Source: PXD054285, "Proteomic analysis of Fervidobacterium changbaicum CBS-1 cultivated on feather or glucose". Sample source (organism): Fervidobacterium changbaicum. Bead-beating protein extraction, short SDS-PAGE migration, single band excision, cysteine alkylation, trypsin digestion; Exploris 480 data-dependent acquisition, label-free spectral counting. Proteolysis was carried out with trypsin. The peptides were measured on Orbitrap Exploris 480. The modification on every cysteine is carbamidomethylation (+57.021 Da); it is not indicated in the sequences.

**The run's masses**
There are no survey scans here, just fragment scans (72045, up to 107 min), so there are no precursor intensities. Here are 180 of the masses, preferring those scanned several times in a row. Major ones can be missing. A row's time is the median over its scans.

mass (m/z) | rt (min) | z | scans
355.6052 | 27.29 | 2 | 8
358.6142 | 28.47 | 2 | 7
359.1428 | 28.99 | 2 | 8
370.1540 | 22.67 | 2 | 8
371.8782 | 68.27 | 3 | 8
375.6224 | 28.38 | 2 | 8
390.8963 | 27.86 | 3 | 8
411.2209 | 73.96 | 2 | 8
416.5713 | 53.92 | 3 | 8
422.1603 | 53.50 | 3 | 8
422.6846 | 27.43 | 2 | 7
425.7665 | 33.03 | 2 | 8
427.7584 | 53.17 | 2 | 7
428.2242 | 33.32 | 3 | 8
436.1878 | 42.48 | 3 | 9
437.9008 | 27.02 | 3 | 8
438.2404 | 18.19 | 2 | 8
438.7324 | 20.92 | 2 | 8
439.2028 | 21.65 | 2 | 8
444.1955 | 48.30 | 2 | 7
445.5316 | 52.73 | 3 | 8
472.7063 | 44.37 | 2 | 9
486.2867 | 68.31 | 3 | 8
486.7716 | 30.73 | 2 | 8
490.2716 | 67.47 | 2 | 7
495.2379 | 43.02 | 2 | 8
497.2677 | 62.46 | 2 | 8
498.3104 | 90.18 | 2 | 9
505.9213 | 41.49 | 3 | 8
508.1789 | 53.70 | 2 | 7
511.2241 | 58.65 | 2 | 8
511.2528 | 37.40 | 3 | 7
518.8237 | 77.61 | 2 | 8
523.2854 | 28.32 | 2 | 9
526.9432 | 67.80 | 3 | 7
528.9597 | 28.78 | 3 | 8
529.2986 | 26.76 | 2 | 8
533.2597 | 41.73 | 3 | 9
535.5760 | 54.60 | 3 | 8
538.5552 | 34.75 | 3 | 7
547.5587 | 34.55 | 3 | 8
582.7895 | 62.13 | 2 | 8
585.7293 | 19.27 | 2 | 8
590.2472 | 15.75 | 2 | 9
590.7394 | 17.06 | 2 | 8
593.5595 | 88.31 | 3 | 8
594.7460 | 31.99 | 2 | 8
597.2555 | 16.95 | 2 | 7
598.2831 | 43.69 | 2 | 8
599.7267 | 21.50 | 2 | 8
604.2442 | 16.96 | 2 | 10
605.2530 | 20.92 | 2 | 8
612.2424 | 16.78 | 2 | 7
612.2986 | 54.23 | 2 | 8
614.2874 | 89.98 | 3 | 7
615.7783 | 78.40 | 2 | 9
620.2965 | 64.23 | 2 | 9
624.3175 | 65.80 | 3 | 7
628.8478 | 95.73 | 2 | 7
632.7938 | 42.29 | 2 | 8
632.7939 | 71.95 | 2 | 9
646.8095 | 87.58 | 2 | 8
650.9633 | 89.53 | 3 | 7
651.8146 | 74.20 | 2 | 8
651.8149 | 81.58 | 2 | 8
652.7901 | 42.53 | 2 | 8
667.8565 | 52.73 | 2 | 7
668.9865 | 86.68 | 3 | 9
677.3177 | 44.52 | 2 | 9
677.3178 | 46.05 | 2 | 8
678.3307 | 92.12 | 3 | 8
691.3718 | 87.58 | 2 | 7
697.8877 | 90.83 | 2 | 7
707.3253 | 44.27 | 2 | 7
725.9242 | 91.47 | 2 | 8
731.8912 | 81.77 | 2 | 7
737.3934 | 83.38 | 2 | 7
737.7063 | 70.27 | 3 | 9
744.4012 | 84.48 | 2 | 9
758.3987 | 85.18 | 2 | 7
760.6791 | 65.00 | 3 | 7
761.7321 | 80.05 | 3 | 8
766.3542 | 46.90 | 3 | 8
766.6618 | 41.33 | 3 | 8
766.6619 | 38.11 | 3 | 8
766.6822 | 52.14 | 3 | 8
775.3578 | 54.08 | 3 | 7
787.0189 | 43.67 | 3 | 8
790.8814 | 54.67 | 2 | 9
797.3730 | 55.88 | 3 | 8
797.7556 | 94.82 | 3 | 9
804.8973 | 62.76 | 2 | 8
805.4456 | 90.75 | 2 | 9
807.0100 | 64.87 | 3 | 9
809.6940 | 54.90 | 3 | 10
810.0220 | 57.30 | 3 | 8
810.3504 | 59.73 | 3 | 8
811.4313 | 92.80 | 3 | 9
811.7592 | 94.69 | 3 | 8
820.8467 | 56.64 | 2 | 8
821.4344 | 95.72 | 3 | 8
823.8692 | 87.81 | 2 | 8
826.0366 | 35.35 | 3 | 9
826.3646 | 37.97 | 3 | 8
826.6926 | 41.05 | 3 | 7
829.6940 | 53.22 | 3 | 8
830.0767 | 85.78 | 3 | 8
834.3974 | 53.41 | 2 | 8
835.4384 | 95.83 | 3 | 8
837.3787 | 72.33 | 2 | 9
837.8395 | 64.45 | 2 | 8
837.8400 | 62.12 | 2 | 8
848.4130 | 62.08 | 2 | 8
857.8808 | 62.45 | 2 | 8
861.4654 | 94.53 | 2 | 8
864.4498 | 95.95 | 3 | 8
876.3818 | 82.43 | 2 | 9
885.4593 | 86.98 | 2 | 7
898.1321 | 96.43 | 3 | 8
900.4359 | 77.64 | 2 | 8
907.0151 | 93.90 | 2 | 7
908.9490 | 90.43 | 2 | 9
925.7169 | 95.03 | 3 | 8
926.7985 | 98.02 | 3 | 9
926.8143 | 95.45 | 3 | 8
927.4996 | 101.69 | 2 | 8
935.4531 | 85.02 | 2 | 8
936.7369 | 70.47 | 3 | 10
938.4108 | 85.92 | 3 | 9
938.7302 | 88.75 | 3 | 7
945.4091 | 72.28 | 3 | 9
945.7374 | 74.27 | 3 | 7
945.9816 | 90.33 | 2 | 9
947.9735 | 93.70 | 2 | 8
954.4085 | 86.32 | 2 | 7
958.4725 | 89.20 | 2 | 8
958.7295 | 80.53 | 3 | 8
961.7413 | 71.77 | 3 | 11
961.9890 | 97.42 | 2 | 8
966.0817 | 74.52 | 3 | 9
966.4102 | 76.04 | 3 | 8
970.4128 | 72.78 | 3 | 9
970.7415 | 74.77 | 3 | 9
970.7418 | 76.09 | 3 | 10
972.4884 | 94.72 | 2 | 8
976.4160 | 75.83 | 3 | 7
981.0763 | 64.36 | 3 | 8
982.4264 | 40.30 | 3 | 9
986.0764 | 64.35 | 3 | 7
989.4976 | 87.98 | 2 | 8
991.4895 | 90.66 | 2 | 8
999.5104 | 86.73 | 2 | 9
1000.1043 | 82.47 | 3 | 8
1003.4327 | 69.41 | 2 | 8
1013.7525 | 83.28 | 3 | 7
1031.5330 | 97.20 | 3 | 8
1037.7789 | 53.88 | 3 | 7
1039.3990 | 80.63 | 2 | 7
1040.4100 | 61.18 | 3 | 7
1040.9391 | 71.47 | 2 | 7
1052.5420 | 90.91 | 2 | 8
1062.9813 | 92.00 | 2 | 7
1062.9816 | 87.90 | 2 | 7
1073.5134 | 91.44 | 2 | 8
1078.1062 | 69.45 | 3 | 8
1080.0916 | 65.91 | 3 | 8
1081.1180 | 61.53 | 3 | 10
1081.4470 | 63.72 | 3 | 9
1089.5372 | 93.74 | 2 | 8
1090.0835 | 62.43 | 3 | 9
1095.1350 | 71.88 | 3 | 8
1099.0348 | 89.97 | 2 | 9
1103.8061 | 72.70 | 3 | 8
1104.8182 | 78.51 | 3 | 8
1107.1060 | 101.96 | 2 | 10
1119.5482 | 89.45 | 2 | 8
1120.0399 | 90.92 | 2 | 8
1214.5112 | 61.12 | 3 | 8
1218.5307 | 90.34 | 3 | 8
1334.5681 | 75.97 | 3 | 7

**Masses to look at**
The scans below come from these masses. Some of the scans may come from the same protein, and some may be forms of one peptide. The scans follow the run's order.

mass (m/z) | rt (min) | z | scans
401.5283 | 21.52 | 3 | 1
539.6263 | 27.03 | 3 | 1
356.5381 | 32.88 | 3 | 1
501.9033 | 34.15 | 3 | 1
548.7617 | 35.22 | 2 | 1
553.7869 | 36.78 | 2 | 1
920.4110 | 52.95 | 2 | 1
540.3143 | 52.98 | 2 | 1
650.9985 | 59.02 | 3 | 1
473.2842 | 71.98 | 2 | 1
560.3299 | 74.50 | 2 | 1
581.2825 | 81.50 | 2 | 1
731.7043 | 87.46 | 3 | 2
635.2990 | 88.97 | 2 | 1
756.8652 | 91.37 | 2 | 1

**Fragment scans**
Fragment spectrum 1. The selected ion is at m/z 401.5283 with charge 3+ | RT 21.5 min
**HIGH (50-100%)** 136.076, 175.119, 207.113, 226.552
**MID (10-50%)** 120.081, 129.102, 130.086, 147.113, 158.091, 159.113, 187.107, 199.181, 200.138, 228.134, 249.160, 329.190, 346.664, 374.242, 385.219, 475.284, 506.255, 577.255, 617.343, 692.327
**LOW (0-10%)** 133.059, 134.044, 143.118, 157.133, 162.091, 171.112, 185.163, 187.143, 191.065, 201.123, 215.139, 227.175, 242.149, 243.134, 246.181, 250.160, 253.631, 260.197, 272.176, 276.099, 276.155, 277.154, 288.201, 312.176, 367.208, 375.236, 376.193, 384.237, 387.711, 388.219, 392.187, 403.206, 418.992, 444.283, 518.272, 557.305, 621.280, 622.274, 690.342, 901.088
Peptide: SFYIADGHHR (99%)
Protein: DUF1015 domain-containing protein (CBS1_01140, A0ABX5QQ01)
Fragment annotation: {"175.119": "y1", "136.076": "immonium Y", "207.113": "a2", "120.081": "immonium F", "692.327": "y6", "158.091": "y1-NH3", "346.664": "y6^2", "506.255": "y4", "621.280": "y5", "403.206": "y7^2", "312.176": "y2", "253.631": "y4^2"}

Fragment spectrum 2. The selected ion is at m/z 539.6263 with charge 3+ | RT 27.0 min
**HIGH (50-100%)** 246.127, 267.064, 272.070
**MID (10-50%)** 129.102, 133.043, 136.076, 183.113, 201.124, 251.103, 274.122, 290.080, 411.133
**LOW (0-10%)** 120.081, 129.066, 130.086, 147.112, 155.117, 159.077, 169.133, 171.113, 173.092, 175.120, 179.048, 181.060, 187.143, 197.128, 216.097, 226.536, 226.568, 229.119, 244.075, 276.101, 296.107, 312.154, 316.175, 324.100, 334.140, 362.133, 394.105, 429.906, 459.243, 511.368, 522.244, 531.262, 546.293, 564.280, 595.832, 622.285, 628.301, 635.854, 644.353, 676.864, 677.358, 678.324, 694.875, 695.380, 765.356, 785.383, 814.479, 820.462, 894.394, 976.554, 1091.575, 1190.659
Peptide: EVTPVDGVYRPEKK (95%)
Protein: DUF1015 domain-containing protein (CBS1_01140, A0ABX5QQ01)
Fragment annotation: {"136.076": "immonium Y", "129.102": "y1-H2O", "201.124": "a2", "644.353": "y11^2", "1091.575": "y9", "312.154": "b3-H2O", "976.554": "y8", "429.906": "y11^3", "147.112": "y1", "546.293": "y9^2", "229.119": "b2", "695.380": "y12^2 13C", "130.086": "y1-NH3", "595.832": "y10^2", "1190.659": "y10", "820.462": "y6", "694.875": "y12^2"}

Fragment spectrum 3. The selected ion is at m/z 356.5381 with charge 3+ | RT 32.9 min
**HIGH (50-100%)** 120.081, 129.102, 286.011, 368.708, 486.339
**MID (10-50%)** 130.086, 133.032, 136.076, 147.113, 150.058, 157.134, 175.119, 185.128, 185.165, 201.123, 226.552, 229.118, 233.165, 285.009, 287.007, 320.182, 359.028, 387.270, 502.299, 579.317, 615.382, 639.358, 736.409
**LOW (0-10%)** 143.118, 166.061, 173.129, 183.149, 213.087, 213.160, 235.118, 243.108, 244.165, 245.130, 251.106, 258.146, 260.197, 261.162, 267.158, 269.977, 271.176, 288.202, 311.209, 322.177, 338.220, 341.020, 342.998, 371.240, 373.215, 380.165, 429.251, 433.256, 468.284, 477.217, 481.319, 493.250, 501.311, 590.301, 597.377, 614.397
Peptide: ALFPHNQLK (99%)
Protein: DUF1015 domain-containing protein (CBS1_01140, A0ABX5QQ01)
Fragment annotation: {"120.081": "immonium F", "129.102": "y1-H2O", "368.708": "y6^2", "157.134": "a2", "320.182": "y5^2", "147.113": "y1", "736.409": "y6", "639.358": "y5", "502.299": "y4", "185.128": "b2", "130.086": "y1-NH3", "380.165": "internal HNQ", "493.250": "internal HNQL", "477.217": "internal PHNQ", "260.197": "y2", "590.301": "internal PHNQL", "429.251": "b4"}

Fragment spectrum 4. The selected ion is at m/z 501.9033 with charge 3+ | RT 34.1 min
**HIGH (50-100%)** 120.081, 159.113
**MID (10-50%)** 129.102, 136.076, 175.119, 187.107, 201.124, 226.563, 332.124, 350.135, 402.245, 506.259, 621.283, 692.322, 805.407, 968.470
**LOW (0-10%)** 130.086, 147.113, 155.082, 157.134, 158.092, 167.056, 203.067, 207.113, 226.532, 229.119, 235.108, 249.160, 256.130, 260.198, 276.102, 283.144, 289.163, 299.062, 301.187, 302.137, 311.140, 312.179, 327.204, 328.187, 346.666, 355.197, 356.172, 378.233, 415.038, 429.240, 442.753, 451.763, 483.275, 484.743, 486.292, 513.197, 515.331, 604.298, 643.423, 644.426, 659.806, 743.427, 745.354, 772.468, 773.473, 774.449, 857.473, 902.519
Relative to scan 1, this peptide measures about 301.12 Da heavier. The peaks in common include scan 1's y1, y2, y4, y5, y6 and y6^2.
Peptide: SVDSFYIADGHHR (99%)
Protein: DUF1015 domain-containing protein (CBS1_01140, A0ABX5QQ01)
Fragment annotation: {"159.113": "a2", "120.081": "immonium F", "692.322": "y6", "136.076": "immonium Y", "805.407": "y7", "175.119": "y1", "506.259": "y4", "332.124": "internal DSF-H2O", "187.107": "b2", "968.470": "y8", "350.135": "internal DSF", "621.283": "y5", "283.144": "internal FY-CO", "207.113": "internal SF-CO", "312.179": "y2", "203.067": "internal DS", "513.197": "internal DSFY", "235.108": "internal SF", "346.666": "y6^2", "158.092": "y1-NH3", "311.140": "internal FY", "302.137": "b3", "484.743": "y8^2"}

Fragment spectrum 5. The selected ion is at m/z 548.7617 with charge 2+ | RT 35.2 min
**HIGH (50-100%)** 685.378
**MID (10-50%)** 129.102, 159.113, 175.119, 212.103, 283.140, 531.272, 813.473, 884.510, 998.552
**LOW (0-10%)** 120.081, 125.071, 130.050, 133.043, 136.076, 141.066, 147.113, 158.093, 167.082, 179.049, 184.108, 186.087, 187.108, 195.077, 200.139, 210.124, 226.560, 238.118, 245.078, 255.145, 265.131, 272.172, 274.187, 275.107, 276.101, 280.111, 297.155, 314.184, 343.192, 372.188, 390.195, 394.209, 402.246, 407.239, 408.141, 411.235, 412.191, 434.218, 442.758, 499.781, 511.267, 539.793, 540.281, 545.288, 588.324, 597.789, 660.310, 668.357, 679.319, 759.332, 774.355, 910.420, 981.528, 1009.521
Peptide: not identified

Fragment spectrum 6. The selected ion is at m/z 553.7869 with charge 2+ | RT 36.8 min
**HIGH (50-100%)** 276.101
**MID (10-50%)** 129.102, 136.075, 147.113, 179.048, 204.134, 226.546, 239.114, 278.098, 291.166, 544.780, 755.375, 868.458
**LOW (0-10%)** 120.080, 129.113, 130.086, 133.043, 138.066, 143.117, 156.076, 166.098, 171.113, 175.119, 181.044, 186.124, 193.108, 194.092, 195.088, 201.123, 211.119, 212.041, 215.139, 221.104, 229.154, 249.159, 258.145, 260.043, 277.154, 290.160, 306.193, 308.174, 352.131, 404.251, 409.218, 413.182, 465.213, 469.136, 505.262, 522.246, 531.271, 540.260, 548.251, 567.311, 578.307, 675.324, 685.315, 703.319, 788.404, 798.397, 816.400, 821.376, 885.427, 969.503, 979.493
Peptide: HTIGMYLSGK (99%)
Protein: DUF1015 domain-containing protein (CBS1_01140, A0ABX5QQ01)
Fragment annotation: {"239.114": "b2", "291.166": "y3", "129.102": "y1-H2O", "544.780": "p-H2O^2", "136.075": "immonium Y", "204.134": "y2", "868.458": "y8", "147.113": "y1", "755.375": "y7", "969.503": "y9", "249.159": "internal YL-CO", "404.251": "y4", "703.319": "b6", "130.086": "y1-NH3", "685.315": "b6-H2O", "211.119": "a2", "567.311": "y5", "186.124": "y2-H2O", "540.260": "b5", "798.397": "b7-H2O", "143.117": "internal IG-CO", "277.154": "internal YL", "352.131": "internal GMY", "522.246": "b5-H2O", "816.400": "b7", "221.104": "b2-H2O", "675.324": "a6", "885.427": "b8-H2O", "171.113": "internal IG", "258.145": "internal LSG", "215.139": "internal TI", "465.213": "internal IGMY", "201.123": "internal LS", "409.218": "b4"}

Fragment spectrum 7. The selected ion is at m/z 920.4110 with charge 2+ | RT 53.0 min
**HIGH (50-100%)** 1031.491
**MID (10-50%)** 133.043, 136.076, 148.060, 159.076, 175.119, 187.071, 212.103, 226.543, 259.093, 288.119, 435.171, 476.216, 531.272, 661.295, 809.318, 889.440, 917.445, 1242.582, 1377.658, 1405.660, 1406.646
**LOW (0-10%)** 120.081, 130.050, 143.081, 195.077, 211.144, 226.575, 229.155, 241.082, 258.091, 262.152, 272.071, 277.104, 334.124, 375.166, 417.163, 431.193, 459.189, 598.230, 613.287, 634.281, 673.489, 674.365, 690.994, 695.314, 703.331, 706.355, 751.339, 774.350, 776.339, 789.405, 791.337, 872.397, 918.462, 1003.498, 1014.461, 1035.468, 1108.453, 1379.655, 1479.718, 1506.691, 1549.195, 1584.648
Peptide: AAIDFRNENPNYTGEE (99%)
Protein: DUF1015 domain-containing protein (CBS1_01140, A0ABX5QQ01)
Fragment annotation: {"1031.491": "b9", "136.076": "immonium Y", "1242.582": "b11", "212.103": "internal NP", "1377.658": "a12", "148.060": "y1", "159.076": "internal TG", "917.445": "b8", "259.093": "y2-H2O", "288.119": "internal TGE", "809.318": "y7", "187.071": "internal GE", "435.171": "y4", "1405.660": "b12", "476.216": "internal PNYT", "703.331": "b12^2", "375.166": "internal PNY", "277.104": "y2", "1014.461": "b9-NH3", "1003.498": "a9", "674.365": "b6", "1506.691": "b13", "1584.648": "y13", "143.081": "b2", "334.124": "y3", "417.163": "y4-H2O", "613.287": "b11-NH3^2", "130.050": "y1-H2O", "598.230": "y5", "120.081": "immonium F"}

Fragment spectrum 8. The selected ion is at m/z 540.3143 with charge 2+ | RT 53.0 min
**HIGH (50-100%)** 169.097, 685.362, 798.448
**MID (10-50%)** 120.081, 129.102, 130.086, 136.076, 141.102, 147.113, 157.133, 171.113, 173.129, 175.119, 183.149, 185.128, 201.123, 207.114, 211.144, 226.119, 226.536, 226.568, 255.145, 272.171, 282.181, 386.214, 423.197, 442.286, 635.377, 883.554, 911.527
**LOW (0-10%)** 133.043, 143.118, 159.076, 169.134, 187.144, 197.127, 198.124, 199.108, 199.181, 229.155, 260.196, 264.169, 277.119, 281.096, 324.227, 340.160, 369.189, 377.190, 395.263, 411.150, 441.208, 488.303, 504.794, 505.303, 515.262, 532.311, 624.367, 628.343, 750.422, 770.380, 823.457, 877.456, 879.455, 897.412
Peptide: APILGIENPR (99%)
Protein: DUF1015 domain-containing protein (CBS1_01140, A0ABX5QQ01)
Fragment annotation: {"798.448": "y7", "685.362": "y6", "169.097": "b2", "183.149": "internal PI-CO", "911.527": "y8", "282.181": "b3", "141.102": "a2", "211.144": "internal PI", "171.113": "internal LG", "272.171": "y2", "175.119": "y1", "255.145": "y2-NH3", "386.214": "y3", "515.262": "y4", "504.794": "y9^2", "628.343": "y5", "264.169": "b3-H2O", "395.263": "b4", "369.189": "y3-NH3", "143.118": "internal LG-CO", "324.227": "internal PIL"}

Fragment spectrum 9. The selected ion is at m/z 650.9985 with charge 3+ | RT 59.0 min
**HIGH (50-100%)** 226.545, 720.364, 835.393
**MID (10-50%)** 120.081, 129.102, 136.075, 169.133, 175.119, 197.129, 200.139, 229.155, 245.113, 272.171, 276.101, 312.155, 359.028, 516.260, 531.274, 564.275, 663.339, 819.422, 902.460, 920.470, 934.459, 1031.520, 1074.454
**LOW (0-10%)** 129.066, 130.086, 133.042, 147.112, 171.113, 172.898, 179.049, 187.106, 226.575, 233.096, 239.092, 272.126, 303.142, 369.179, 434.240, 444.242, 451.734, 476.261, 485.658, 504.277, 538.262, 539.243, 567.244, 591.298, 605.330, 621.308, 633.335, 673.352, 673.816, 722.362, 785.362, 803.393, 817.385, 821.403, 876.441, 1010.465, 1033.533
Peptide: VSEKFEVTPVDGVYRPE (99%)
Protein: DUF1015 domain-containing protein (CBS1_01140, A0ABX5QQ01)
Fragment annotation: {"835.393": "y7", "720.364": "b6", "169.133": "internal PV-CO", "564.275": "y4", "1031.520": "y9", "934.459": "y8", "136.075": "immonium Y", "920.470": "b8", "312.155": "internal PVD", "819.422": "b7", "902.460": "b16^2", "245.113": "y2", "516.260": "y9^2", "120.081": "immonium F", "663.339": "y5", "197.129": "internal PV", "451.734": "b8-H2O^2", "817.385": "y7-H2O", "476.261": "internal GVYR", "187.106": "b2", "504.277": "internal KFEV", "444.242": "b4"}

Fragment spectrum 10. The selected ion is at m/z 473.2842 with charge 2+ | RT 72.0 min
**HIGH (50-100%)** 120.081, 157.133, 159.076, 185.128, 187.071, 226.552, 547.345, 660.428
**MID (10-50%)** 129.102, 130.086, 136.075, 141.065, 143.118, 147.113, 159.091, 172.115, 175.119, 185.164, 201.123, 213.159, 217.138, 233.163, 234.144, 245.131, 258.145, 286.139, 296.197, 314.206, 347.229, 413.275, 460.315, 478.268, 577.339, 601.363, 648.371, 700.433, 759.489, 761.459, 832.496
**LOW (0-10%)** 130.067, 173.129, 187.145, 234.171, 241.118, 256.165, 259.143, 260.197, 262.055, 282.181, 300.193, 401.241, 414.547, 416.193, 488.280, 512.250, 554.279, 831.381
Peptide: DAVISLLSK (99%)
Protein: Peptidase M48 domain-containing protein (CBS1_06550, A0ABX5QSE0)
Fragment annotation: {"187.071": "b2", "159.076": "a2", "660.428": "y6", "547.345": "y5", "234.144": "y2", "129.102": "y1-H2O", "759.489": "y7", "286.139": "b3", "185.164": "internal VI-CO", "314.206": "internal ISL", "296.197": "internal ISL-H2O", "147.113": "y1", "347.229": "y3", "201.123": "internal IS", "258.145": "a3", "460.315": "y4", "213.159": "internal VI", "130.086": "y1-NH3", "413.275": "internal VISL", "282.181": "internal VIS-H2O", "300.193": "internal VIS", "173.129": "internal IS-CO", "401.241": "internal SLLS"}

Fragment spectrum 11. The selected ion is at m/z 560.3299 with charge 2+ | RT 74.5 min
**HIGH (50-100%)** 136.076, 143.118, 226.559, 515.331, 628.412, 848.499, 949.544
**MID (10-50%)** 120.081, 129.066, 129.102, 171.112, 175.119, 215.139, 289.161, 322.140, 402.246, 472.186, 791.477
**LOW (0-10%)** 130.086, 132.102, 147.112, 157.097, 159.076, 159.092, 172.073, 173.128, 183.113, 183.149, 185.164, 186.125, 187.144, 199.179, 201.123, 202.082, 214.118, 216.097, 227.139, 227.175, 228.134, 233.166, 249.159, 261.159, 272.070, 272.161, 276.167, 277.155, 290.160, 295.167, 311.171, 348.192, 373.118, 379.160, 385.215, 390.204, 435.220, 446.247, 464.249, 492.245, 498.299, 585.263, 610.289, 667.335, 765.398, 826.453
Peptide: GITGYIILGGR (99%)
Fragment annotation: {"143.118": "a2", "136.076": "immonium Y", "515.331": "y5", "628.412": "y6", "949.544": "y9", "848.499": "y8", "215.139": "internal IT", "171.112": "b2", "402.246": "y4", "791.477": "y7", "289.161": "y3", "322.140": "internal TGY", "175.119": "y1", "249.159": "internal YI-CO", "272.161": "b3", "227.175": "internal II", "159.076": "internal TG", "311.171": "b4-H2O", "199.179": "internal II-CO", "228.134": "internal LGG", "464.249": "a5", "435.220": "internal ITGY", "187.144": "internal IT-CO", "492.245": "b5", "385.215": "y4-NH3", "498.299": "y5-NH3", "277.155": "internal YI"}

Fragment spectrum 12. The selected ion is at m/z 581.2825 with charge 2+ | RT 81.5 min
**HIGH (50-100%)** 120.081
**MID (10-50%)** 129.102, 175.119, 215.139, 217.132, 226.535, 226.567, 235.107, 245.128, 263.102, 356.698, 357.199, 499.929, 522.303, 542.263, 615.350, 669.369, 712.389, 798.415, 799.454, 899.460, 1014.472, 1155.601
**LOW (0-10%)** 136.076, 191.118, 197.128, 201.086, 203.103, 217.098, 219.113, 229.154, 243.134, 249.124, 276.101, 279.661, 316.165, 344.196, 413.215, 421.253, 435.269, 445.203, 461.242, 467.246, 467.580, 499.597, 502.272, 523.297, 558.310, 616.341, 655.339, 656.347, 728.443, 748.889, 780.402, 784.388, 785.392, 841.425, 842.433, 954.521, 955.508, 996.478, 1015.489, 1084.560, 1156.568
Peptide: FDTEFSFIR (99%)
Protein: Peptidase M48 domain-containing protein (CBS1_06550, A0ABX5QSE0)
Fragment annotation: {"120.081": "immonium F", "669.369": "y5", "899.460": "y7", "175.119": "y1", "263.102": "b2", "235.107": "a2", "798.415": "y6", "522.303": "y4", "780.402": "y6-H2O", "435.269": "y3", "996.478": "y8-H2O"}
Another precursor seems to contribute: ELPPFAELEPGHFVR, charge 3, m/z 579.97; its peaks: b2 243.134, y3 421.253, y4 558.310, b6 655.339, y6 712.389, b7 784.388, y7 841.425

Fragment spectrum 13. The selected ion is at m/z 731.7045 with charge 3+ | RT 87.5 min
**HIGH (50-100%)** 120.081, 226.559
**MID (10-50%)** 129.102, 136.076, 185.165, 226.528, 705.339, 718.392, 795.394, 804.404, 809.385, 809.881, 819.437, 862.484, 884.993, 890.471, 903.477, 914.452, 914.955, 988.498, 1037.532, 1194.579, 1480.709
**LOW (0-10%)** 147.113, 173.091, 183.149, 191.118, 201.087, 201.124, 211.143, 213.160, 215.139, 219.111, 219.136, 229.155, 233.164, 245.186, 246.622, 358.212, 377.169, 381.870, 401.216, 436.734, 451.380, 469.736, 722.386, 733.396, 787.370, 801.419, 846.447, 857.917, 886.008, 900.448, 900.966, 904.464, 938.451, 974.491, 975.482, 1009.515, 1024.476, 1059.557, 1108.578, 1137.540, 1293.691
Peptide: unassigned

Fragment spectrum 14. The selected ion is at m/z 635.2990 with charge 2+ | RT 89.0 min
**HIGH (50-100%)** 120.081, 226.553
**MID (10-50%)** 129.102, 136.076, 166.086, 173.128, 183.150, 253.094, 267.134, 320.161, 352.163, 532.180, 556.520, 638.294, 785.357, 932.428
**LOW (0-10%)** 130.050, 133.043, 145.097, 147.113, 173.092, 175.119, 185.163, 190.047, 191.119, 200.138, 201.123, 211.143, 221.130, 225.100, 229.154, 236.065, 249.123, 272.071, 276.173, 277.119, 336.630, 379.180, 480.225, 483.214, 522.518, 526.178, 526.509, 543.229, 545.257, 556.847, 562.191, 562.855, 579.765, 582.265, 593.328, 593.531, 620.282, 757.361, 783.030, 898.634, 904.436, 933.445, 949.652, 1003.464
Peptide: DHVQTGFFATF (99%)
Protein: DUF1015 domain-containing protein (CBS1_01140, A0ABX5QQ01)
Fragment annotation: {"120.081": "immonium F", "785.357": "b7", "166.086": "y1", "267.134": "y2", "253.094": "b2", "932.428": "b8", "352.163": "b3", "638.294": "b6", "320.161": "y3-H2O", "757.361": "a7", "249.123": "y2-H2O", "480.225": "b4", "173.092": "internal AT", "1003.464": "b9", "904.436": "a8", "620.282": "b6-H2O", "145.097": "internal AT-CO", "225.100": "a2"}

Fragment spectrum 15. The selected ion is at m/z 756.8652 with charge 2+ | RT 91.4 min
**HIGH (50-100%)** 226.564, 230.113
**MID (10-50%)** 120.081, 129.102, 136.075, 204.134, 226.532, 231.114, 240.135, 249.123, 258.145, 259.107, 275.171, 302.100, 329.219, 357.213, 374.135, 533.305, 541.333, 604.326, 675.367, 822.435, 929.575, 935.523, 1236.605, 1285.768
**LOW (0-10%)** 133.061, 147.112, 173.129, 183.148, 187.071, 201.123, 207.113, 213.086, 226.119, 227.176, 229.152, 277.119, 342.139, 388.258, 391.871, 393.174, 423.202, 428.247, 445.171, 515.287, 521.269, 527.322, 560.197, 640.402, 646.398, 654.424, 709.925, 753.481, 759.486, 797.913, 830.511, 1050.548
Peptide: EFDADLFASELAGK (99%)
Protein: Peptidase M48 domain-containing protein (CBS1_06550, A0ABX5QSE0)
Fragment annotation: {"249.123": "a2", "120.081": "immonium F", "374.135": "b3-H2O", "675.367": "y7", "822.435": "y8", "129.102": "y1-H2O", "259.107": "b2-H2O", "258.145": "y3-NH3", "935.523": "y9", "275.171": "y3", "204.134": "y2", "1236.605": "y12", "604.326": "y6", "302.100": "internal DAD", "388.258": "y4", "1050.548": "y10", "560.197": "b5-H2O", "277.119": "b2", "445.171": "b4-H2O", "147.112": "y1"}

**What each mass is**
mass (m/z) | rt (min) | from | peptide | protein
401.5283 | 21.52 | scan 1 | SFYIADGHHR | DUF1015 domain-containing protein (A0ABX5QQ01)
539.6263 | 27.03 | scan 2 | EVTPVDGVYRPEKK | DUF1015 domain-containing protein (A0ABX5QQ01)
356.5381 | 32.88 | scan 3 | ALFPHNQLK | DUF1015 domain-containing protein (A0ABX5QQ01)
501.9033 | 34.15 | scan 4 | SVDSFYIADGHHR | DUF1015 domain-containing protein (A0ABX5QQ01)
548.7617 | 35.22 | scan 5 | unlabelled | -
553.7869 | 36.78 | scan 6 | HTIGMYLSGK | DUF1015 domain-containing protein (A0ABX5QQ01)
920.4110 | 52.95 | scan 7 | AAIDFRNENPNYTGEE | DUF1015 domain-containing protein (A0ABX5QQ01)
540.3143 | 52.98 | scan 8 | APILGIENPR | DUF1015 domain-containing protein (A0ABX5QQ01)
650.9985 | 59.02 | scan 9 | VSEKFEVTPVDGVYRPE | DUF1015 domain-containing protein (A0ABX5QQ01)
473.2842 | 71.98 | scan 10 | DAVISLLSK | Peptidase M48 domain-containing protein (A0ABX5QSE0)
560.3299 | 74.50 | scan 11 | GITGYIILGGR | -
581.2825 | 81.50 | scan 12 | FDTEFSFIR | Peptidase M48 domain-containing protein (A0ABX5QSE0)
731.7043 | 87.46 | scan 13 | unlabelled | -
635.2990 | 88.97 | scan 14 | DHVQTGFFATF | DUF1015 domain-containing protein (A0ABX5QQ01)
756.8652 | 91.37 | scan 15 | EFDADLFASELAGK | Peptidase M48 domain-containing protein (A0ABX5QSE0)

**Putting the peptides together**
- Scans 1, 2, 3, 4, 6, 7, 8, 9 and 14: 9 peptides of DUF1015 domain-containing protein (CBS1_01140, A0ABX5QQ01). These scans cover residues 98-108, 200-212, 219-234, 242-250, 273-301 and 332-341 of its 411 residues.
- Scans 10, 12 and 15: 3 peptides of Peptidase M48 domain-containing protein (CBS1_06550, A0ABX5QSE0). These scans cover residues 239-261 and 269-277 of its 313 residues.